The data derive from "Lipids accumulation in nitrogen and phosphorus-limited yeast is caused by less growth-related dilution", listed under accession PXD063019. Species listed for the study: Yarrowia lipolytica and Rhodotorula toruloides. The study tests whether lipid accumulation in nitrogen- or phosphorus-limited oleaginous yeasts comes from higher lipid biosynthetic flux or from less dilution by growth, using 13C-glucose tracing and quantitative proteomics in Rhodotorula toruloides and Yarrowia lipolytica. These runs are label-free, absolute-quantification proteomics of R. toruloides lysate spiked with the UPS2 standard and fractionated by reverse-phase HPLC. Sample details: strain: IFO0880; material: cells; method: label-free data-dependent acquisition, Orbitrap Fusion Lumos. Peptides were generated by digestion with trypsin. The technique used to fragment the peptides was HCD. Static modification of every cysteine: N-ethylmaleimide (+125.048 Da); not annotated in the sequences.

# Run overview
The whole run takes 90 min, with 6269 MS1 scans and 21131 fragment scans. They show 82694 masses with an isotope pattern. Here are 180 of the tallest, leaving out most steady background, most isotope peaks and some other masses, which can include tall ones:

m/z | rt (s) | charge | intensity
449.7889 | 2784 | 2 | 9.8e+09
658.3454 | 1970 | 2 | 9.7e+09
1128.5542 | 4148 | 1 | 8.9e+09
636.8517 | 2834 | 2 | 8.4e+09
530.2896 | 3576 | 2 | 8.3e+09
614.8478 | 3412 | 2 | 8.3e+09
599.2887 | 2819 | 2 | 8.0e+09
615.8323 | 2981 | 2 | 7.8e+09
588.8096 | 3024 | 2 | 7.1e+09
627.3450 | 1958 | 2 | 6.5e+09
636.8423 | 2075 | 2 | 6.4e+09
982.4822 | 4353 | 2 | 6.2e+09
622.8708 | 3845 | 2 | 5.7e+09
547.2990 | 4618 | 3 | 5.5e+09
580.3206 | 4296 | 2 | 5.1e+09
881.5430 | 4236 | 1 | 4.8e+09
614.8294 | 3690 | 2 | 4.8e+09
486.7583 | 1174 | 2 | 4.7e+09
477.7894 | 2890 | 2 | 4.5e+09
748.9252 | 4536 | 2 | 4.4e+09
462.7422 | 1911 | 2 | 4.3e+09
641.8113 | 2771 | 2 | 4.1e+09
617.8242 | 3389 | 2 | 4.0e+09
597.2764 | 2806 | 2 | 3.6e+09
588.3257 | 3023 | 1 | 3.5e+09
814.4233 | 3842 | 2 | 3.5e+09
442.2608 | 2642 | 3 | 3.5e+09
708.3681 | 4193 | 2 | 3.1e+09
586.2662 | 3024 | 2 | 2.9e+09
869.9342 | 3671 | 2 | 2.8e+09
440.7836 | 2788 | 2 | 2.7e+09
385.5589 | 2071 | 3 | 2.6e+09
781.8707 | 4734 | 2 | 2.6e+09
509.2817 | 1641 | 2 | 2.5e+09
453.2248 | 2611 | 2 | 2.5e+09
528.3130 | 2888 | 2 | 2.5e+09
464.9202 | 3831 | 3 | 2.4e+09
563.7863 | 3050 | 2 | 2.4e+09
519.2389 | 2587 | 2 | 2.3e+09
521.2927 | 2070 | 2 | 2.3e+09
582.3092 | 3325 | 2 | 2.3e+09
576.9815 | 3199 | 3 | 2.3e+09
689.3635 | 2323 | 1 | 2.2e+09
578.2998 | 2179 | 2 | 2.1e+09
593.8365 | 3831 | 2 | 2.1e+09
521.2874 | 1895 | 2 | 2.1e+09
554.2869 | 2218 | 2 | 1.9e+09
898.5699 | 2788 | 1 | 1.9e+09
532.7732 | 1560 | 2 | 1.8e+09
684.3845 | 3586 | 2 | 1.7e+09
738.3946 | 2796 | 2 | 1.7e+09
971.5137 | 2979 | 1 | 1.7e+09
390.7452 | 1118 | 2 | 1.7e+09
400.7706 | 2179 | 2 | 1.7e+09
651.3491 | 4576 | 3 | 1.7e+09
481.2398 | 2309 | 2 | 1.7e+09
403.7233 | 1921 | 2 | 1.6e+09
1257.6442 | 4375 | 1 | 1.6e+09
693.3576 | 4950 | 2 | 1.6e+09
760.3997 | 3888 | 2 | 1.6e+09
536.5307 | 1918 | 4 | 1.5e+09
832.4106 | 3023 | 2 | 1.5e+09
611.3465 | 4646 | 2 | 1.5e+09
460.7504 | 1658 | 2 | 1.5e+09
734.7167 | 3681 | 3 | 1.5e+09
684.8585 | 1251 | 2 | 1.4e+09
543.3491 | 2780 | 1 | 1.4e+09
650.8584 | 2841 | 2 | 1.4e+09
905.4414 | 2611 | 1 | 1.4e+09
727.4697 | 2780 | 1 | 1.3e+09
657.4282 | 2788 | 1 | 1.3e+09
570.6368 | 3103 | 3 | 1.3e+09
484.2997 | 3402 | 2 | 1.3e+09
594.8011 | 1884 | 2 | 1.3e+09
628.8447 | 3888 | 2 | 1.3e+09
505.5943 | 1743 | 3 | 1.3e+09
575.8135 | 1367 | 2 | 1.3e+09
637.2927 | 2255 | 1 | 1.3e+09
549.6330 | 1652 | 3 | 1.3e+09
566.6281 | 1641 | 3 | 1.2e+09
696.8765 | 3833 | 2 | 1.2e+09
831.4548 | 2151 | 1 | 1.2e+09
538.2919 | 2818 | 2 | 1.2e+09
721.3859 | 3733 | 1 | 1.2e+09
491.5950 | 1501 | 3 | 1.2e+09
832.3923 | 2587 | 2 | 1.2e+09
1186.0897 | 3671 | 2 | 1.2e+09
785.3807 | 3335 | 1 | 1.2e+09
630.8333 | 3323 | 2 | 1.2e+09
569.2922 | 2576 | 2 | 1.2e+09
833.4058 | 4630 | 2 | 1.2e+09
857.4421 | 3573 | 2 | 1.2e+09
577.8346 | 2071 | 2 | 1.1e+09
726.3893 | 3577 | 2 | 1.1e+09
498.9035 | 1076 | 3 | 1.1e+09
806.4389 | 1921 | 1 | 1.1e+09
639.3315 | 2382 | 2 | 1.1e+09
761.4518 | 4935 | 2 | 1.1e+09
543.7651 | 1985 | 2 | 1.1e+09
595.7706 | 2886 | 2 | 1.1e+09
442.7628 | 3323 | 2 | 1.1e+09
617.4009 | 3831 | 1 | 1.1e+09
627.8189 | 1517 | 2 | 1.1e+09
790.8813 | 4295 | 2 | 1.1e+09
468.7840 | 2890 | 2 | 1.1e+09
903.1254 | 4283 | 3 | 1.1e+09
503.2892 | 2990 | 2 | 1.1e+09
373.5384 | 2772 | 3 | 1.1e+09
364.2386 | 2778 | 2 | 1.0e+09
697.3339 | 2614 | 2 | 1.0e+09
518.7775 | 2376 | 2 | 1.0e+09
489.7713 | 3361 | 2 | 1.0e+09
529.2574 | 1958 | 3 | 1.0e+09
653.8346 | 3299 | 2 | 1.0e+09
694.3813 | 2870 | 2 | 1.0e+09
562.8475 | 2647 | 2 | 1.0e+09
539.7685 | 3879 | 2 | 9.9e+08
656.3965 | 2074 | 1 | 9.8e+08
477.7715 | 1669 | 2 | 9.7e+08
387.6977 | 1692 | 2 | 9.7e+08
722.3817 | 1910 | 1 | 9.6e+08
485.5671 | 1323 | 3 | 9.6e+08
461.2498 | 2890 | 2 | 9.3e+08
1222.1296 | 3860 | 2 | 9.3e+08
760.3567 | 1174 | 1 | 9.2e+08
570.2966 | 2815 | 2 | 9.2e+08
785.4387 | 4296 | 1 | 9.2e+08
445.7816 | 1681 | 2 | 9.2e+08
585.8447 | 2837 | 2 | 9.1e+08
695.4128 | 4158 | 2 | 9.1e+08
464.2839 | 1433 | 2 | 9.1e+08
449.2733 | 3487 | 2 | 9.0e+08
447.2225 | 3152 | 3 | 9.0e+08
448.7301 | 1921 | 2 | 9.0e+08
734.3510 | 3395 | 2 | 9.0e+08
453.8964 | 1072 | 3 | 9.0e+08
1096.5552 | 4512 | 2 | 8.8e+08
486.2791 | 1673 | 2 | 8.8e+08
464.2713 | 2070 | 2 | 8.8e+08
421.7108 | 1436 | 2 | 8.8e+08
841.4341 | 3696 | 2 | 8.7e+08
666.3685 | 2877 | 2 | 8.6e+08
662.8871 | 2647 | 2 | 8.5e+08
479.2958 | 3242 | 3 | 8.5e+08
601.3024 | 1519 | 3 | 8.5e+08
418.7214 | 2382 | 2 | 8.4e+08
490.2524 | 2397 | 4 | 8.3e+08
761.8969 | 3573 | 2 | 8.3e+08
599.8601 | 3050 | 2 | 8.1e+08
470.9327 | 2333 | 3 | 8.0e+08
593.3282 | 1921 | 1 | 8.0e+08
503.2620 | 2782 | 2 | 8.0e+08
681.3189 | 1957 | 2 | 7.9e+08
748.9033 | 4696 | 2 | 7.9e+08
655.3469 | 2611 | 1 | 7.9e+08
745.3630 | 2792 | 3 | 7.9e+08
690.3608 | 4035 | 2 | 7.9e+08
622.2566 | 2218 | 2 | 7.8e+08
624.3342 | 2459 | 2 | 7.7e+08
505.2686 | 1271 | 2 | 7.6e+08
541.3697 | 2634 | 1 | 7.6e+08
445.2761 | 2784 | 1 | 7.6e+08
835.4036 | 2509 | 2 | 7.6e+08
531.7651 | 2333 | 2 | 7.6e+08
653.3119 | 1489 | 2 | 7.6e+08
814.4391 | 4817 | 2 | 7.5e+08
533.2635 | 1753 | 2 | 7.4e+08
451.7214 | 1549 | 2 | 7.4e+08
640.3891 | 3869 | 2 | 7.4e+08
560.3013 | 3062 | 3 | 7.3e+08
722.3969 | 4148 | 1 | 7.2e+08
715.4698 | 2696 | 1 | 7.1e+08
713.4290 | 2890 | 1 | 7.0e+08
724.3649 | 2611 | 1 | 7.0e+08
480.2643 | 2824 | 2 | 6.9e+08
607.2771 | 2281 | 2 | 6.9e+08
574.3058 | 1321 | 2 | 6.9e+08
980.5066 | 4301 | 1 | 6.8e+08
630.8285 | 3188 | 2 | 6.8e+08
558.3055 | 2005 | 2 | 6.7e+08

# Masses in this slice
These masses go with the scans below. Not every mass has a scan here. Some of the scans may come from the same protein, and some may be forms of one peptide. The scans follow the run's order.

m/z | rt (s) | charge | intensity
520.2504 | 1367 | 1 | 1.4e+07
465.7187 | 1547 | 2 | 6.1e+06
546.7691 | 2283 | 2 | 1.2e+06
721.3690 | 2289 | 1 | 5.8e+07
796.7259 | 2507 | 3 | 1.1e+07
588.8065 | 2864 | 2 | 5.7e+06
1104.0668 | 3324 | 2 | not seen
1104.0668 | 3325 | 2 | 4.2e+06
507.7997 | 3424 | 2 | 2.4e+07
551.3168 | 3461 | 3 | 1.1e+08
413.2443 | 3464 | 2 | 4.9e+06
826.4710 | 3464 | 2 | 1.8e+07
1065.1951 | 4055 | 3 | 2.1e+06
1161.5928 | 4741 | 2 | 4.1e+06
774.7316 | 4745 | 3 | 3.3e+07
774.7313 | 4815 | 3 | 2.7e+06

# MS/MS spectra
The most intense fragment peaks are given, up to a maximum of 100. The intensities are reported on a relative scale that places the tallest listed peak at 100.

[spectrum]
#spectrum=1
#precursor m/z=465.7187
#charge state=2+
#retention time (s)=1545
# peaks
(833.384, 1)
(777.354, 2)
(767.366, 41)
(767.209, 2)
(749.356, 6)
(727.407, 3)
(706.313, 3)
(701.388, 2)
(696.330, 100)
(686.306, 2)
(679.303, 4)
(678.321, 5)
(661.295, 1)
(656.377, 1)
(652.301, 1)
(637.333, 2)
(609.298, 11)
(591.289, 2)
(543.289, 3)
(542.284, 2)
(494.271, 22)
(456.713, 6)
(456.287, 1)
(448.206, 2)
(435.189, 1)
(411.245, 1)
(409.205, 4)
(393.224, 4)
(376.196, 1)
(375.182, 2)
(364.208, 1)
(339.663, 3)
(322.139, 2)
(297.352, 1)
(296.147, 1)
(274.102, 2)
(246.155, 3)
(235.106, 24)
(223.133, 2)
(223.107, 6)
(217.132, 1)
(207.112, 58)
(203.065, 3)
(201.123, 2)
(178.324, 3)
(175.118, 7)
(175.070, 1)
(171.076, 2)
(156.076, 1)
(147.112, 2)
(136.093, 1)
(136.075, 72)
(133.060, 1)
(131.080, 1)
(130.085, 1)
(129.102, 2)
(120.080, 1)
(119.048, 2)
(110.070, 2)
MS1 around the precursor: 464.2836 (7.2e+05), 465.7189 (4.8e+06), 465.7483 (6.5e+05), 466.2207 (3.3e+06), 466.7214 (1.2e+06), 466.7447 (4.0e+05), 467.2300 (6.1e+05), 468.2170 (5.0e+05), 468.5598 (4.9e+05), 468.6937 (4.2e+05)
Possible peptides:
#1 YASDTFAR, very high
Protein: BY PROTMAP: gi|472585678|gb|EMS23229.1| GDP-fucose protein O-fucosyltransferase family protein [Rhodosporidium toruloides NP11] gi|647400635|emb|CDR46295.1| RHTO0S12e02520g1_1 [Rhodosporidium torul... (FGENESH: predicted gene_14.161, A0A0K3CQJ8)
Fragment assignments:
175.118	y1
246.155	y2
393.224	y3
494.271	y4
609.298	y5
696.330	y6
767.366	y7
235.106	b2
322.139	b3
376.196	y3-NH3
591.289	y5-H2O
296.147	y5-H2O(2+)
678.321	y6-H2O
679.303	y6-NH3
339.663	y6-H2O(2+)
749.356	y7-H2O
375.182	y7-H2O(2+)
207.112	a2
456.713	prec-H2O(2+)
175.070	SD-CO internal
203.065	SD internal
274.102	ASD internal
435.189	DTFA internal
120.080	imm F
136.075	imm Y

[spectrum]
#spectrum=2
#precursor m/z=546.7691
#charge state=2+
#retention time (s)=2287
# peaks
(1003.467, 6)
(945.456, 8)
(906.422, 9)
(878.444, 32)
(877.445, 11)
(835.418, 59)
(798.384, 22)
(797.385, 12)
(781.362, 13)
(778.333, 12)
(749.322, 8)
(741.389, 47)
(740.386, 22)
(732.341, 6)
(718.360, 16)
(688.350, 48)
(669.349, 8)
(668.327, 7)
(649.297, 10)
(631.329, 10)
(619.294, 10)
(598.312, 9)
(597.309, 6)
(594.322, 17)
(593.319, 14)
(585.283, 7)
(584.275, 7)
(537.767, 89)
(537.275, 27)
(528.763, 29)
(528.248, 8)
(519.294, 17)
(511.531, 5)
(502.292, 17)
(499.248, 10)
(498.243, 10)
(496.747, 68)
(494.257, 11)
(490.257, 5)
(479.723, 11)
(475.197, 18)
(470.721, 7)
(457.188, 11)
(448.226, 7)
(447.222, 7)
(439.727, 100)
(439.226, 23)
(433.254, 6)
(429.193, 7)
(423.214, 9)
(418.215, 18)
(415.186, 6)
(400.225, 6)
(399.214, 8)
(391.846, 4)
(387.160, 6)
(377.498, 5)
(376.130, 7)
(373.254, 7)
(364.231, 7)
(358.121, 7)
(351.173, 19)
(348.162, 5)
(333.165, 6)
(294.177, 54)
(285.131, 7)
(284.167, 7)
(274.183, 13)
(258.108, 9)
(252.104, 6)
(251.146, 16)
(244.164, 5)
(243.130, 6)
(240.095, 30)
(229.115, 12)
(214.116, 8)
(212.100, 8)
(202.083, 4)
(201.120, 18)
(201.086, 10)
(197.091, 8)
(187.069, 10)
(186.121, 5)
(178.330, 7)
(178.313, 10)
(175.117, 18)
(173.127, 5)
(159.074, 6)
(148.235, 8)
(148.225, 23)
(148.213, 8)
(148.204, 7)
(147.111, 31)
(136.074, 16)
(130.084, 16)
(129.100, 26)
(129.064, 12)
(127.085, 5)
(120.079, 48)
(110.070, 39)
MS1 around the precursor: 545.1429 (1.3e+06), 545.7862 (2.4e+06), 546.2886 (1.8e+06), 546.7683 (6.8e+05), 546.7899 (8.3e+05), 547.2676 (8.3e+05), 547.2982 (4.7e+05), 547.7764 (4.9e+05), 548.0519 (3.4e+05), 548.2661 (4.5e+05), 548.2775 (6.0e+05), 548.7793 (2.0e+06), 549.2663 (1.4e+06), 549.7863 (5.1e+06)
Possible peptides:
#1 EQFGEEVVR, very high
Protein: BY PROTMAP: gi|472585678|gb|EMS23229.1| GDP-fucose protein O-fucosyltransferase family protein [Rhodosporidium toruloides NP11] gi|647400635|emb|CDR46295.1| RHTO0S12e02520g1_1 [Rhodosporidium torul... (FGENESH: predicted gene_14.161, A0A0K3CQJ8)
Fragment assignments:
175.117	y1
274.183	y2
373.254	y3
502.292	y4
631.329	y5
688.350	y6
835.418	y7
418.215	y7(2+)
258.108	b2
945.456	y8-H2O
240.095	b2-H2O
387.160	b3-H2O
537.767	prec-H2O(2+)
120.079	imm F
Likely also present: GEGMVESLDR [z=2] - b2 187.069, y4 490.257, y5 619.294, y6 718.360, y8 906.422

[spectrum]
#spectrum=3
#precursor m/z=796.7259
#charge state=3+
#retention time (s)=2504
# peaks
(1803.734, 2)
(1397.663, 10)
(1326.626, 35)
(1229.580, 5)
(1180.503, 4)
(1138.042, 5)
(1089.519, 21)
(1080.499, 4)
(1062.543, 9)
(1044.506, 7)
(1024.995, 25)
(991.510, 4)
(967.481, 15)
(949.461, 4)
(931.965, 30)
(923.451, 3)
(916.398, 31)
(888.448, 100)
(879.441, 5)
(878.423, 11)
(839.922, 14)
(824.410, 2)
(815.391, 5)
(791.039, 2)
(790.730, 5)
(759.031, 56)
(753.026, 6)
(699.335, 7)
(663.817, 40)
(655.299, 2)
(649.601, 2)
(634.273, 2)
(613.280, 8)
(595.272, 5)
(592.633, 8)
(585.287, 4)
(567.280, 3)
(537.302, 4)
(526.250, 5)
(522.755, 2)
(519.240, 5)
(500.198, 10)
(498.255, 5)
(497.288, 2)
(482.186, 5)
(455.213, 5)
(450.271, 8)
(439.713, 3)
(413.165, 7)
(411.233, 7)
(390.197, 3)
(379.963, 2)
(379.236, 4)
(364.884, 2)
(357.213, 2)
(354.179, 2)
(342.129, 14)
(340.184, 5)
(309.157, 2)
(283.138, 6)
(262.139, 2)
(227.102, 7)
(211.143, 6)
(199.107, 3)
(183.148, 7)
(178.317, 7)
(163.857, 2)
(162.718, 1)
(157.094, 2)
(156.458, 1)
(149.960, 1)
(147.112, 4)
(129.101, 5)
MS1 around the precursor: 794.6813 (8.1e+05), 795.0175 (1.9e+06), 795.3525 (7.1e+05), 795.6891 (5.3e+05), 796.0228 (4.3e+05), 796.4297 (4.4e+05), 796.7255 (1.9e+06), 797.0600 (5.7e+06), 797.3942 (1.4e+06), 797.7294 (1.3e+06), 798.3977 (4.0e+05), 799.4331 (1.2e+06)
Possible peptides:
#1 LPEDASPPALAPGQKPNADEQDK, very high
Protein: 26S proteasome regulatory subunit 7 homolog (AAT19DRAFT_15192, A0A2T0A6J9)
Fragment assignments:
147.112	y1
262.139	y2
390.197	y3
519.240	y4
634.273	y5
916.398	y8
522.755	y9(2+)
1229.580	y11
1326.626	y12
663.817	y12(2+)
1397.663	y13
699.335	y13(2+)
839.922	y16(2+)
888.448	y17(2+)
931.965	y18(2+)
967.481	y19(2+)
1024.995	y20(2+)
1089.519	y21(2+)
1138.042	y22(2+)
759.031	y22(3+)
211.143	b2
340.184	b3
455.213	b4
526.250	b5
613.280	b6
878.423	b9
991.510	b10
1062.543	b11
129.101	y1-H2O
655.299	y12-NH3(2+)
879.441	y17-H2O(2+)
923.451	y18-NH3(2+)
595.272	b6-H2O
183.148	a2
498.255	a5
585.287	a6
790.730	prec-H2O(3+)
199.107	PE-CO internal
227.102	PE internal
283.138	PGQ internal
342.129	PED internal
354.179	APGQ internal
379.236	PPAL internal
411.233	PGQK internal
413.165	PEDA internal
450.271	PPALA internal
500.198	PEDAS internal

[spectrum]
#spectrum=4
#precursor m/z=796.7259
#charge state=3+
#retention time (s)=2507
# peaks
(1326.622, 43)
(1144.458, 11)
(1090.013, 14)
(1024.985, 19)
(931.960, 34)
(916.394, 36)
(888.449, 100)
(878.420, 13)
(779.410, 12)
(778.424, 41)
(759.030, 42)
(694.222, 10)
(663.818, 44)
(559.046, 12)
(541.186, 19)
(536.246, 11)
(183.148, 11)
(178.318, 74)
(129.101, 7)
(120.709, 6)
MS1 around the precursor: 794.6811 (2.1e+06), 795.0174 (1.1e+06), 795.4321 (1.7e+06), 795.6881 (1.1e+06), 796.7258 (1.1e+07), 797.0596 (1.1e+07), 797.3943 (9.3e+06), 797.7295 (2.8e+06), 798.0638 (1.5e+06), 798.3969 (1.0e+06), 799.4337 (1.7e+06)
Same precursor as scan 3 and at about the same time. The peaks in common include scan 3's b9, y8, y12, y12(2+), y17(2+), y18(2+), y20(2+) and y22(3+).
Possible peptides:
#1 LPEDASPPALAPGQKPNADEQDK, high
Protein: 26S proteasome regulatory subunit 7 homolog (AAT19DRAFT_15192, A0A2T0A6J9)
Fragment assignments:
916.394	y8
1326.622	y12
663.818	y12(2+)
888.449	y17(2+)
931.960	y18(2+)
1024.985	y20(2+)
759.030	y22(3+)
878.420	b9
129.101	y1-H2O
183.148	a2

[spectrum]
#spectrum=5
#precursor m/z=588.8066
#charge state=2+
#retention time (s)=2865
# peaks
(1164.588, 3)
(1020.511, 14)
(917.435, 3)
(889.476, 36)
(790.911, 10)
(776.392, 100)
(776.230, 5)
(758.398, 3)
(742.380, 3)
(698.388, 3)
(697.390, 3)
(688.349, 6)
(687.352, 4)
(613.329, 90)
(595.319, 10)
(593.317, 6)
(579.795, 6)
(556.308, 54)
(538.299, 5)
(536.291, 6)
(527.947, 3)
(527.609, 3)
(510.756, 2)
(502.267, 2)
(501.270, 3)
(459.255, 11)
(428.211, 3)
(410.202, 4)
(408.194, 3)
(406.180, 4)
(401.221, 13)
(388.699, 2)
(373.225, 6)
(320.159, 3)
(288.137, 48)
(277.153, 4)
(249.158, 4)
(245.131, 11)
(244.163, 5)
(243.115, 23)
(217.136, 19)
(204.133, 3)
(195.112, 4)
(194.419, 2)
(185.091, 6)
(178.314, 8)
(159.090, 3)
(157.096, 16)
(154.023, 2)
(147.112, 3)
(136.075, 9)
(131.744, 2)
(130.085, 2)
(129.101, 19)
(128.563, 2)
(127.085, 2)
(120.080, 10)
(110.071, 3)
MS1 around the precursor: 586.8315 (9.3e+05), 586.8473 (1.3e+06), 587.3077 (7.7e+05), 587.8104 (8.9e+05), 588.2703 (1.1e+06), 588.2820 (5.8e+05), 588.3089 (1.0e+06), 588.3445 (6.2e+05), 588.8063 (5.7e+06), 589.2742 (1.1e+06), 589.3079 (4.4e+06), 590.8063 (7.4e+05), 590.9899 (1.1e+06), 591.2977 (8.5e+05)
Possible peptides:
#1 GVMLYGPPGTGK, very high
Protein: 26S proteasome regulatory subunit 7 homolog (AAT19DRAFT_15192, A0A2T0A6J9)
Fragment assignments:
147.112	y1
204.133	y2
459.255	y5
556.308	y6
613.329	y7
776.392	y8
388.699	y8(2+)
889.476	y9
1020.511	y10
157.096	b2
288.137	b3
401.221	b4
130.085	y1-NH3
538.299	y6-H2O
595.319	y7-H2O
129.101	a2
373.225	a4
579.795	prec-H2O(2+)
195.112	PP internal
217.136	ML-CO internal
245.131	ML internal
249.158	LY-CO internal
277.153	LY internal
408.194	MLY internal
410.202	PPGTG internal
136.075	imm Y

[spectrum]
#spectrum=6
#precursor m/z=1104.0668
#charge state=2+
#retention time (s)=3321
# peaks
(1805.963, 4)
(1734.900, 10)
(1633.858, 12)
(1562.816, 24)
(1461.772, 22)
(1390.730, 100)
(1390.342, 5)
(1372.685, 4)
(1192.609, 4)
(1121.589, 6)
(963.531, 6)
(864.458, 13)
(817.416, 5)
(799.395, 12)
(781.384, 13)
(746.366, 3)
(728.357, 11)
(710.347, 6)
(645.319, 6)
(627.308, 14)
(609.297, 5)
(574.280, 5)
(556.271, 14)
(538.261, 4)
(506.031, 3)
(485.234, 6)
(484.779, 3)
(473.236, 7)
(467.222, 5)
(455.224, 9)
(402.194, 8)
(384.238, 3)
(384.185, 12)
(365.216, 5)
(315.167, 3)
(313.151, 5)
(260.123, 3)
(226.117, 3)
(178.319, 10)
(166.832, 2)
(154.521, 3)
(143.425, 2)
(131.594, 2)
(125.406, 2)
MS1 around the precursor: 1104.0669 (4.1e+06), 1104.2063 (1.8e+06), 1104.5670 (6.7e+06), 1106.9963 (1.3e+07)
Possible peptides:
#1 SATAAATATAPTASAVGAQATAFAK, very high
Protein: Mitochondrial import inner membrane translocase subunit TIM23 (FGENESH: predicted gene_1.719, A0A0K3C7Q2)
Fragment assignments:
365.216	y3
864.458	y9
963.531	y10
1121.589	y12
1192.609	y13
1390.730	y15
1461.772	y16
1562.816	y17
1633.858	y18
1734.900	y19
1805.963	y20
260.123	b3
402.194	b5
473.236	b6
574.280	b7
645.319	b8
746.366	b9
817.416	b10
313.151	b4-H2O
384.185	b5-H2O
455.224	b6-H2O
556.271	b7-H2O
627.308	b8-H2O
728.357	b9-H2O
799.395	b10-H2O
315.167	ATAA internal

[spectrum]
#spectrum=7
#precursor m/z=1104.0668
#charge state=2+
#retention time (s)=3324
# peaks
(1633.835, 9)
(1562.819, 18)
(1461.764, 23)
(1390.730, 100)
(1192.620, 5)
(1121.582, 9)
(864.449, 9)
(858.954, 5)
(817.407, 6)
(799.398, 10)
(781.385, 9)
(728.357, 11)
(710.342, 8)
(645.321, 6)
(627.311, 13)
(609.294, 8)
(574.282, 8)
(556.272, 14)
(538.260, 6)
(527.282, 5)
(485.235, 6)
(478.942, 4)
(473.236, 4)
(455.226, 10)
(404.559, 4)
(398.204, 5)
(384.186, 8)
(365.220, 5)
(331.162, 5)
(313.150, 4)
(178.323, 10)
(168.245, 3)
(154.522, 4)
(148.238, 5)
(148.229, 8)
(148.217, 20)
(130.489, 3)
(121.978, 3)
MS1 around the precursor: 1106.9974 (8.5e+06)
Same precursor as scan 6 and at about the same time. Shared peaks include scan 6's y3, y9, y12, y13, y15, y16, y17 and y18.
Possible peptides:
#1 SATAAATATAPTASAVGAQATAFAK, high
Protein: Mitochondrial import inner membrane translocase subunit TIM23 (FGENESH: predicted gene_1.719, A0A0K3C7Q2)
Fragment assignments:
365.220	y3
864.449	y9
1121.582	y12
1192.620	y13
1390.730	y15
1461.764	y16
1562.819	y17
1633.835	y18
331.162	b4
473.236	b6
574.282	b7
645.321	b8
817.407	b10
858.954	y19-H2O(2+)
313.150	b4-H2O
384.186	b5-H2O
455.226	b6-H2O
556.272	b7-H2O
627.311	b8-H2O
728.357	b9-H2O
799.398	b10-H2O
527.282	PTASAV internal

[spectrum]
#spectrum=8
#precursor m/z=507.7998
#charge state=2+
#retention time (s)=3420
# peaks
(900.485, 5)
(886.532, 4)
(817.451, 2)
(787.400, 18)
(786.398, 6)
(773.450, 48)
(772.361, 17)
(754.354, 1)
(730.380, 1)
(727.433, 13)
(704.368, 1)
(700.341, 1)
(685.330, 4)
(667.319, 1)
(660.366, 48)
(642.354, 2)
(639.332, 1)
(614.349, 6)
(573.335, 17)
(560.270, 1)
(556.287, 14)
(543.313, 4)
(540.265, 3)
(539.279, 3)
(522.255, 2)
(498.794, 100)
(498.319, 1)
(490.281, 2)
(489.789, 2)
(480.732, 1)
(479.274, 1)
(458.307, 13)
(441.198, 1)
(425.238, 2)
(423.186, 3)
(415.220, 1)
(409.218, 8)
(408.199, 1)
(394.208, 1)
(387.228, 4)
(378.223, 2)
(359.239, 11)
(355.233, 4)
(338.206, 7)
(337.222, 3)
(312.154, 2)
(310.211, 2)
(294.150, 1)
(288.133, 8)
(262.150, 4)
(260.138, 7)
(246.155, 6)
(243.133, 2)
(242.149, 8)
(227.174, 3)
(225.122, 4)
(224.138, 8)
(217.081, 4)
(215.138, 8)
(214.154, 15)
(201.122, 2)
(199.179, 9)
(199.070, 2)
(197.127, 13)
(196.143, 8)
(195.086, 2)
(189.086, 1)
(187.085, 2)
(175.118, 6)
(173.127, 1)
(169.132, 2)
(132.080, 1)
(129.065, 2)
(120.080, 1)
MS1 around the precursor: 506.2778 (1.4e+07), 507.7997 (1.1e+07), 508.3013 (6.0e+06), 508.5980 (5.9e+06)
Possible peptides:
#1 QLLSDVIAR, very high
Protein: BY PROTMAP: gi|472586791|gb|EMS24310.1| RNA polymerase II transcription factor b subunit 1 [Rhodosporidium toruloides NP11] (FGENESH: predicted gene_3.475, A0A0K3CB93)
Fragment assignments:
175.118	y1
246.155	y2
359.239	y3
458.307	y4
573.335	y5
660.366	y6
773.450	y7
387.228	y7(2+)
886.532	y8
242.149	b2
355.233	b3
642.354	y6-H2O
378.223	y7-H2O(2+)
224.138	b2-H2O
225.122	b2-NH3
337.222	b3-H2O
338.206	b3-NH3
425.238	b4-NH3
539.279	b5-H2O
540.265	b5-NH3
639.332	b6-NH3
214.154	a2
498.794	prec-H2O(2+)
173.127	LS-CO internal
199.179	LL-CO internal
201.122	LS internal
227.174	LL internal
415.220	LSDV internal

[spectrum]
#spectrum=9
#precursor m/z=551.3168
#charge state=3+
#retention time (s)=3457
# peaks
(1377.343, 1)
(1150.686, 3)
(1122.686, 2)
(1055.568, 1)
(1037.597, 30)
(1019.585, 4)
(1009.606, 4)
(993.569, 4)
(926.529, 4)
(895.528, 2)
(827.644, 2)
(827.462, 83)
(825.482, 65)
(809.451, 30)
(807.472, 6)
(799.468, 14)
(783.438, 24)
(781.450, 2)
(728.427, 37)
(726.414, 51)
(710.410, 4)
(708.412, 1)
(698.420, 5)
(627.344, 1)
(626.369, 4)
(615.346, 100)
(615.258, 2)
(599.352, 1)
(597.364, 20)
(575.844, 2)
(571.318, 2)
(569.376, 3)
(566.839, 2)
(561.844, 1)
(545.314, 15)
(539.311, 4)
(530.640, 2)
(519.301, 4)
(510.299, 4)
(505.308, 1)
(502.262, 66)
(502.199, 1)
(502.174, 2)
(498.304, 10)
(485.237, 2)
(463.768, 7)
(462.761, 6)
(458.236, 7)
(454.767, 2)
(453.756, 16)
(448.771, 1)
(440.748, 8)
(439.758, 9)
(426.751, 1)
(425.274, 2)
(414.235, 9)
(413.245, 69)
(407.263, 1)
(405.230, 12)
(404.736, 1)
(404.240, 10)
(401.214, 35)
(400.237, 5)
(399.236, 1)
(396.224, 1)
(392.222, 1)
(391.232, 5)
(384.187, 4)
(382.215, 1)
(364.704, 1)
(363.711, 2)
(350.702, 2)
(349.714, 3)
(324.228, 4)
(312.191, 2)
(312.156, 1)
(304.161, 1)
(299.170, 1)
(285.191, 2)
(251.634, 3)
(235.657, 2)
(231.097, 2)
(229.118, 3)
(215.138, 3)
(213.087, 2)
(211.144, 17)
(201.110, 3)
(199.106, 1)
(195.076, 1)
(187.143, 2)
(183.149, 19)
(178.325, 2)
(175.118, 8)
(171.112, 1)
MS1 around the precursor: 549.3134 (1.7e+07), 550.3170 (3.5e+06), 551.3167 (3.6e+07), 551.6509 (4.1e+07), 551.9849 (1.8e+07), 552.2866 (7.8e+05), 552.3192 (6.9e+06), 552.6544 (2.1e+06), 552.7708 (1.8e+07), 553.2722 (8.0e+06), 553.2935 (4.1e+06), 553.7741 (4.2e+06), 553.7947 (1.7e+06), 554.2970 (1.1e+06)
Possible peptides:
#1 LREVVETPLLTPER, very high
Protein: 26S proteasome regulatory subunit 7 homolog (AAT19DRAFT_15192, A0A2T0A6J9)
Fragment assignments:
175.118	y1
304.161	y2
401.214	y3
201.110	y3(2+)
502.262	y4
251.634	y4(2+)
615.346	y5
728.427	y6
825.482	y7
413.245	y7(2+)
926.529	y8
463.768	y8(2+)
1055.568	y9
399.236	b3
498.304	b4
726.414	b6
363.711	b6(2+)
827.462	b7
414.235	b7(2+)
462.761	b8(2+)
1037.597	b9
519.301	b9(2+)
1150.686	b10
575.844	b10(2+)
626.369	b11(2+)
384.187	y3-NH3
485.237	y4-NH3
299.170	y5-H2O(2+)
807.472	y7-H2O
404.240	y7-H2O(2+)
404.736	y7-NH3(2+)
454.767	y8-H2O(2+)
809.451	b7-H2O
405.230	b7-H2O(2+)
453.756	b8-H2O(2+)
1019.585	b9-H2O
510.299	b9-H2O(2+)
566.839	b10-H2O(2+)
698.420	a6
799.468	a7
1009.606	a9
1122.686	a10
545.314	prec-H2O(3+)
171.112	TP-CO internal
183.149	PL-CO internal
187.143	LT-CO internal
199.106	TP internal
211.144	PL internal
213.087	ET-H2O internal
215.138	LT internal
229.118	EV internal
231.097	ET internal
312.191	TPL internal
324.228	PLL internal
425.274	TPLL internal

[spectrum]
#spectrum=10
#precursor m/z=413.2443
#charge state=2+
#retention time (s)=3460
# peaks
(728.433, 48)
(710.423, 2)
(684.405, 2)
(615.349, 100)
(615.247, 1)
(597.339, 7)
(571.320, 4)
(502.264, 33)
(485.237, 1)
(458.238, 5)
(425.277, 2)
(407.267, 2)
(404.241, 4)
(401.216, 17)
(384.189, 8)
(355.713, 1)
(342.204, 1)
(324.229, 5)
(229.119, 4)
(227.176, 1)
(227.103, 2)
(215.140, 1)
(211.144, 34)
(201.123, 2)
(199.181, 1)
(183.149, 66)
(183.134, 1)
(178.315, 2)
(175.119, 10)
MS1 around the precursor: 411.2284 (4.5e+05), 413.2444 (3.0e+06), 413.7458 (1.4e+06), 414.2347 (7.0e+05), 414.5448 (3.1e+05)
Against scan 9, this peptide measures about 826.45 Da lighter. Recurring here: scan 9's y1, y3, y4, y5 and y6. Moved by the same mass: that scan's b9 to 211.144 (b2 here), b10 to 324.229 (b3 here).
Possible peptides:
#1 PLLTPER, very high
Protein: 26S proteasome regulatory subunit 7 homolog (AAT19DRAFT_15192, A0A2T0A6J9)
Fragment assignments:
175.119	y1
401.216	y3
502.264	y4
615.349	y5
728.433	y6
211.144	b2
324.229	b3
425.277	b4
384.189	y3-NH3
485.237	y4-NH3
597.339	y5-H2O
710.423	y6-H2O
355.713	y6-H2O(2+)
407.267	b4-H2O
183.149	a2
404.241	prec-H2O(2+)
199.181	LL-CO internal
215.140	LT internal
227.103	PE internal
227.176	LL internal

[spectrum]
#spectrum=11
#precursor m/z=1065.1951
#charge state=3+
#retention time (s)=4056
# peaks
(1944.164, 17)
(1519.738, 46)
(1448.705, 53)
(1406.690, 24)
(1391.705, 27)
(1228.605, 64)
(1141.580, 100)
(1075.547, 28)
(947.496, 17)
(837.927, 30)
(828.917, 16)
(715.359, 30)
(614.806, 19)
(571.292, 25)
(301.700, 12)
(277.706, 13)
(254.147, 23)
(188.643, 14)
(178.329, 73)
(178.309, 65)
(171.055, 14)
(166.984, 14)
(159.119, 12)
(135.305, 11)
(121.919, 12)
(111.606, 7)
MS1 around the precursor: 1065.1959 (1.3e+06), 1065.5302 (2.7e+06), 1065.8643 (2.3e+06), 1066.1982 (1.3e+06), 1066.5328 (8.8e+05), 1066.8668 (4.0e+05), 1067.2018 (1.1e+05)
Possible peptides:
#1 GAPGVAADVSHIPTNSTVAGYSPDNNGIAEALK, low
Protein: Malate dehydrogenase (B0I71DRAFT_133931, A0A371C2V5, Yarrowia lipolytica), if the peptide is right
Fragment assignments:
1141.580	y11
571.292	y11(2+)
1228.605	y12
614.806	y12(2+)
1391.705	y13
1448.705	y14
1519.738	y15
1406.690	y28(2+)
1075.547	b12
837.927	b18(2+)
828.917	b18-H2O(2+)
254.147	PGV internal

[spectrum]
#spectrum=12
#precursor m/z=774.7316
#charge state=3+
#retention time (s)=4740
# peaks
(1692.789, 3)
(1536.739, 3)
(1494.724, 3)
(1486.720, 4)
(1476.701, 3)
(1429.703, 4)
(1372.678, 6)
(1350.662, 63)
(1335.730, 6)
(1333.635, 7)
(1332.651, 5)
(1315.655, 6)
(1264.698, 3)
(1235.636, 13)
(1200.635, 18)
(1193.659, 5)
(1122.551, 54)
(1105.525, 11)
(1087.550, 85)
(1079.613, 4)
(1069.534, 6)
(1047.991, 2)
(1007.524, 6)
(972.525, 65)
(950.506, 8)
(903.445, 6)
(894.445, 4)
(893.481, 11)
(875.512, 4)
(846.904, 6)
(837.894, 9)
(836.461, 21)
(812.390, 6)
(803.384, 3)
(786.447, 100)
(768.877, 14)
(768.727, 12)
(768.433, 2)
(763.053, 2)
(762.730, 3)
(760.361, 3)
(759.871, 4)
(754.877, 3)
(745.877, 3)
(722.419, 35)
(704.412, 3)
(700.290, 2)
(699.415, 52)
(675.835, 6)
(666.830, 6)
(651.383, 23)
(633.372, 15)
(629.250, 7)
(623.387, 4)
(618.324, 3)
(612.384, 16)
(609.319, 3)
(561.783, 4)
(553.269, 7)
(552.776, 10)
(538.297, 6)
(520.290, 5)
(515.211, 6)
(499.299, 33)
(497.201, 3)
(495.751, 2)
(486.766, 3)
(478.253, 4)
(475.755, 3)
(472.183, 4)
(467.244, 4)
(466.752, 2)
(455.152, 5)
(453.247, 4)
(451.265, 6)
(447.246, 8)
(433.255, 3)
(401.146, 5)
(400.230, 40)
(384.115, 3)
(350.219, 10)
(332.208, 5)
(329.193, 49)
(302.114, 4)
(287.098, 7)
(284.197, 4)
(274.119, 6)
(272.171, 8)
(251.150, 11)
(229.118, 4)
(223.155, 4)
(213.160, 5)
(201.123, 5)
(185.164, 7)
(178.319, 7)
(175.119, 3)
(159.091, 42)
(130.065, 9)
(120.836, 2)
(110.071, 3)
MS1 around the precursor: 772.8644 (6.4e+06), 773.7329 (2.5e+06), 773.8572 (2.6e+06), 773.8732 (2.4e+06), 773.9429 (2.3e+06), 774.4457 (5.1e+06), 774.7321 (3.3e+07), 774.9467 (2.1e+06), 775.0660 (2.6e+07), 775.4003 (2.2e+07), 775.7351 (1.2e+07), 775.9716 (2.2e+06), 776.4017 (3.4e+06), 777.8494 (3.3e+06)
Possible peptides:
#1 HLVTSLANGGGDLDWSSLVAGPR, very high
Protein: NAD(P)-binding protein (AAT19DRAFT_15698, A0A2T0A4L0)
Fragment assignments:
175.119	y1
272.171	y2
329.193	y3
400.230	y4
499.299	y5
612.384	y6
699.415	y7
786.447	y8
972.525	y9
486.766	y9(2+)
1087.550	y10
1200.635	y11
1315.655	y12
1372.678	y13
1429.703	y14
1486.720	y15
251.150	b2
350.219	b3
451.265	b4
538.297	b5
651.383	b6
722.419	b7
836.461	b8
893.481	b9
447.246	b9(2+)
950.506	b10
475.755	b10(2+)
1007.524	b11
1122.551	b12
561.783	b12(2+)
1235.636	b13
618.324	b13(2+)
1350.662	b14
675.835	b14(2+)
1536.739	b15
768.877	b15(2+)
812.390	b16(2+)
768.433	y8-H2O
478.253	y9-NH3(2+)
1069.534	y10-H2O
332.208	b3-H2O
433.255	b4-H2O
520.290	b5-H2O
633.372	b6-H2O
704.412	b7-H2O
466.752	b10-H2O(2+)
467.244	b10-NH3(2+)
495.751	b11-NH3(2+)
1105.525	b12-NH3
552.776	b12-H2O(2+)
553.269	b12-NH3(2+)
609.319	b13-H2O(2+)
1332.651	b14-H2O
1333.635	b14-NH3
666.830	b14-H2O(2+)
759.871	b15-H2O(2+)
760.361	b15-NH3(2+)
803.384	b16-H2O(2+)
1692.789	b17-H2O
846.904	b17-H2O(2+)
903.445	b18-H2O(2+)
223.155	a2
623.387	a6
768.727	prec-H2O(3+)
185.164	LV-CO internal
201.123	VT internal
213.160	LV internal
229.118	DL internal
274.119	WS internal
284.197	LVA internal
287.098	GGGD internal
302.114	DW internal
110.071	imm H
159.091	imm W

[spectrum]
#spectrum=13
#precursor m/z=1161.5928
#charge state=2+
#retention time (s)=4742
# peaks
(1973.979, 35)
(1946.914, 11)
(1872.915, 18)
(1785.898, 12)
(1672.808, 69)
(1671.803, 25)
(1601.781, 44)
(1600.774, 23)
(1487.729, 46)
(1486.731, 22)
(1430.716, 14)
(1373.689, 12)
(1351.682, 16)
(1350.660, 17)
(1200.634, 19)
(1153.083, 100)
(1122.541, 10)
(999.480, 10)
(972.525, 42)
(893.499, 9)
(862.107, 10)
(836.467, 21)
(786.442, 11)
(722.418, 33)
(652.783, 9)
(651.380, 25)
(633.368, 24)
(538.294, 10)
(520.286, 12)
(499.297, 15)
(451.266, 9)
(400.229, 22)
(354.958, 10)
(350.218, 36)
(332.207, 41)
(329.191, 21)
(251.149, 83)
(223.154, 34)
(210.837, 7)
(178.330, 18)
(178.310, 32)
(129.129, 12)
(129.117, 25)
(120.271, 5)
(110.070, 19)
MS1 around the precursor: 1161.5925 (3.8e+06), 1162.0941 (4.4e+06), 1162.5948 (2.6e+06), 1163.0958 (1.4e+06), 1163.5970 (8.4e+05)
Same neutral mass as scan 12, at another charge and at about the same time. Shared peaks include that scan's b14, y3, y4, y5, y8, y9, y11 and y15.
Possible peptides:
#1 HLVTSLANGGGDLDWSSLVAGPR, very high
Protein: NAD(P)-binding protein (AAT19DRAFT_15698, A0A2T0A4L0)
Fragment assignments:
329.191	y3
400.229	y4
499.297	y5
786.442	y8
972.525	y9
1200.634	y11
1486.731	y15
1600.774	y16
1671.803	y17
251.149	b2
350.218	b3
451.266	b4
538.294	b5
651.380	b6
722.418	b7
836.467	b8
1122.541	b12
1350.660	b14
332.207	b3-H2O
520.286	b5-H2O
633.368	b6-H2O
223.154	a2
1153.083	prec-NH3(2+)
110.070	imm H
1601.781	y16 13C

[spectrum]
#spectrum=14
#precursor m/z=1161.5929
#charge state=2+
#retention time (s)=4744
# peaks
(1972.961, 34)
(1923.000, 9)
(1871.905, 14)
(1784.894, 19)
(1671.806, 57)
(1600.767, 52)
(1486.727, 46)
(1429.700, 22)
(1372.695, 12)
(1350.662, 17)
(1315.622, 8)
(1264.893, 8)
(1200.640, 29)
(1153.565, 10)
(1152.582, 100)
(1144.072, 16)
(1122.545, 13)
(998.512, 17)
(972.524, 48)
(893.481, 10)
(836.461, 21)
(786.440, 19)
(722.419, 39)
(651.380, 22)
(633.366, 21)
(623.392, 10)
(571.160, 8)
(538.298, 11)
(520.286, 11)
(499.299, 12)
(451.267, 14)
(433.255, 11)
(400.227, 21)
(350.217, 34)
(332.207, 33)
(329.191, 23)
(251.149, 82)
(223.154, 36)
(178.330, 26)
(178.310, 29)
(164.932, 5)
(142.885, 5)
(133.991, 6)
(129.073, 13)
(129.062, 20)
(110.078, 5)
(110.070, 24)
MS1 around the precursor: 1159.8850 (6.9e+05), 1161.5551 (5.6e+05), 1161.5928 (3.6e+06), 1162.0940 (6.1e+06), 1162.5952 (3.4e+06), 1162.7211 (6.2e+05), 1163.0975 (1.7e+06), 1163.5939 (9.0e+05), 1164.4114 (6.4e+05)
The same precursor as scan 13 and at about the same time. Shared peaks include that scan's y4, y5, y8, y9, y11, y15, y16 and y17.
Possible peptides:
#1 HLVTSLANGGGDLDWSSLVAGPR, very high
Protein: NAD(P)-binding protein (AAT19DRAFT_15698, A0A2T0A4L0)
Fragment assignments:
329.191	y3
400.227	y4
499.299	y5
786.440	y8
972.524	y9
1200.640	y11
1372.695	y13
1429.700	y14
1486.727	y15
1600.767	y16
1671.806	y17
1784.894	y18
1871.905	y19
1972.961	y20
251.149	b2
350.217	b3
451.267	b4
538.298	b5
651.380	b6
722.419	b7
836.461	b8
893.481	b9
1122.545	b12
1350.662	b14
332.207	b3-H2O
433.255	b4-H2O
520.286	b5-H2O
633.366	b6-H2O
223.154	a2
1152.582	prec-H2O(2+)
110.070	imm H

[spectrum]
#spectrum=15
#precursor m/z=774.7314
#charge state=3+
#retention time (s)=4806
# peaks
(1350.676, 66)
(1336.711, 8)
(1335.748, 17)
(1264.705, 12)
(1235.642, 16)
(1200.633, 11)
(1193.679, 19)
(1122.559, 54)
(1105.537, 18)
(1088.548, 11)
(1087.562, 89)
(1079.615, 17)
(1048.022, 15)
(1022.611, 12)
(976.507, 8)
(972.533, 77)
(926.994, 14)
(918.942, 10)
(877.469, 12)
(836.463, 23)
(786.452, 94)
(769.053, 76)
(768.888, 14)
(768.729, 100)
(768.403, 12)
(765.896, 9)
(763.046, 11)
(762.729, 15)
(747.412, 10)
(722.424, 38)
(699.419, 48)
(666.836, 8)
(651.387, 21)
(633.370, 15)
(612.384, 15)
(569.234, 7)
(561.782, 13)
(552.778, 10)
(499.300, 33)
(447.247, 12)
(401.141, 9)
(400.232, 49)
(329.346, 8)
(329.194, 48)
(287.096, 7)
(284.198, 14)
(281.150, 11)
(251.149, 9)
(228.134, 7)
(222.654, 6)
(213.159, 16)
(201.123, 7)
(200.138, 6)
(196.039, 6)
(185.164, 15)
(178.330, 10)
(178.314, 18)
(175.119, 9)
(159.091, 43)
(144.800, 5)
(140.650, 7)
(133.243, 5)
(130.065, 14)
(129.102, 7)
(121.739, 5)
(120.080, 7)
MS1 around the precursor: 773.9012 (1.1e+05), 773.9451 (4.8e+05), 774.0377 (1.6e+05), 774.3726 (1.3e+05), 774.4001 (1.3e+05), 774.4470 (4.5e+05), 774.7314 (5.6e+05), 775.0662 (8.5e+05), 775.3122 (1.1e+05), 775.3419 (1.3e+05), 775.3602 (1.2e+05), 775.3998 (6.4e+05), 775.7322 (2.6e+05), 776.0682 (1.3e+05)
The same precursor as scan 12. The peaks in common include that scan's y4, y5, y6, y7, y8, y9, y10 and y11.
Possible peptides:
#1 HLVTSLANGGGDLDWSSLVAGPR, very high
Protein: NAD(P)-binding protein (AAT19DRAFT_15698, A0A2T0A4L0)
Fragment assignments:
175.119	y1
329.194	y3
400.232	y4
499.300	y5
612.384	y6
699.419	y7
786.452	y8
972.533	y9
1087.562	y10
1200.633	y11
251.149	b2
651.387	b6
722.424	b7
836.463	b8
447.247	b9(2+)
1122.559	b12
561.782	b12(2+)
1235.642	b13
1350.676	b14
768.888	b15(2+)
633.370	b6-H2O
1105.537	b12-NH3
552.778	b12-H2O(2+)
666.836	b14-H2O(2+)
768.729	prec-H2O(3+)
769.053	prec-NH3(3+)
185.164	LV-CO internal
201.123	VT internal
213.159	LV internal
228.134	VAG internal
284.198	LVA internal
159.091	imm W

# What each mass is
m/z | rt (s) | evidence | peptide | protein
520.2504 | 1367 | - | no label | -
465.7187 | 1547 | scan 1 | YASDTFAR | BY PROTMAP: gi|472585678|gb|EMS23229.1| GDP-fucose protein O-fucosyltransferase family protein [Rhodosporidium toruloides NP11] gi|647400635|emb|CDR46295.1| RHTO0S12e02520g1_1 [Rhodosporidium torul... (A0A0K3CQJ8)
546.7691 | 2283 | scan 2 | EQFGEEVVR | BY PROTMAP: gi|472585678|gb|EMS23229.1| GDP-fucose protein O-fucosyltransferase family protein [Rhodosporidium toruloides NP11] gi|647400635|emb|CDR46295.1| RHTO0S12e02520g1_1 [Rhodosporidium torul... (A0A0K3CQJ8)
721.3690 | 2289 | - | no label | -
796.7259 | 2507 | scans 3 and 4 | LPEDASPPALAPGQKPNADEQDK | 26S proteasome regulatory subunit 7 homolog (A0A2T0A6J9)
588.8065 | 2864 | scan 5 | GVMLYGPPGTGK | 26S proteasome regulatory subunit 7 homolog (A0A2T0A6J9)
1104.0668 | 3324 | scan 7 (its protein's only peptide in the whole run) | SATAAATATAPTASAVGAQATAFAK | Mitochondrial import inner membrane translocase subunit TIM23 (A0A0K3C7Q2) (rests on one peptide)
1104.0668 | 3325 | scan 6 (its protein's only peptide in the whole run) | SATAAATATAPTASAVGAQATAFAK | Mitochondrial import inner membrane translocase subunit TIM23 (A0A0K3C7Q2) (rests on one peptide)
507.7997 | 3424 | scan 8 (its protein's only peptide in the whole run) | QLLSDVIAR | BY PROTMAP: gi|472586791|gb|EMS24310.1| RNA polymerase II transcription factor b subunit 1 [Rhodosporidium toruloides NP11] (A0A0K3CB93) (rests on one peptide)
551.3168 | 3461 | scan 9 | LREVVETPLLTPER | 26S proteasome regulatory subunit 7 homolog (A0A2T0A6J9)
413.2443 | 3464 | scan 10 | PLLTPER | 26S proteasome regulatory subunit 7 homolog (A0A2T0A6J9)
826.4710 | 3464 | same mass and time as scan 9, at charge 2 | LREVVETPLLTPER | 26S proteasome regulatory subunit 7 homolog (A0A2T0A6J9)
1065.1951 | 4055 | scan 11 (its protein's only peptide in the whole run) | GAPGVAADVSHIPTNSTVAGYSPDNNGIAEALK (uncertain) | Malate dehydrogenase (A0A371C2V5), if the peptide is right (rests on one peptide)
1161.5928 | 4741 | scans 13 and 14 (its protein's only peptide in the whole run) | HLVTSLANGGGDLDWSSLVAGPR | NAD(P)-binding protein (A0A2T0A4L0) (rests on one peptide)
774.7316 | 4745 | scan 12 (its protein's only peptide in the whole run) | HLVTSLANGGGDLDWSSLVAGPR | NAD(P)-binding protein (A0A2T0A4L0) (rests on one peptide)
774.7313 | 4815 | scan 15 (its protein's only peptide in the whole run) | HLVTSLANGGGDLDWSSLVAGPR | NAD(P)-binding protein (A0A2T0A4L0) (rests on one peptide)

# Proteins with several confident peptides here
- Scans 1 and 2: 2 peptides of BY PROTMAP: gi|472585678|gb|EMS23229.1| GDP-fucose protein O-fucosyltransferase family protein [Rhodosporidium toruloides NP11] gi|647400635|emb|CDR46295.1| RHTO0S12e02520g1_1 [Rhodosporidium torul... (FGENESH: predicted gene_14.161, A0A0K3CQJ8). These scans cover residues 293-300 and 378-386 of its 675 residues.
- Scans 3, 4, 5, 9 and 10: 4 peptides of 26S proteasome regulatory subunit 7 homolog (AAT19DRAFT_15192, A0A2T0A6J9). These scans cover residues 104-126, 203-216 and 227-238 of its 449 residues.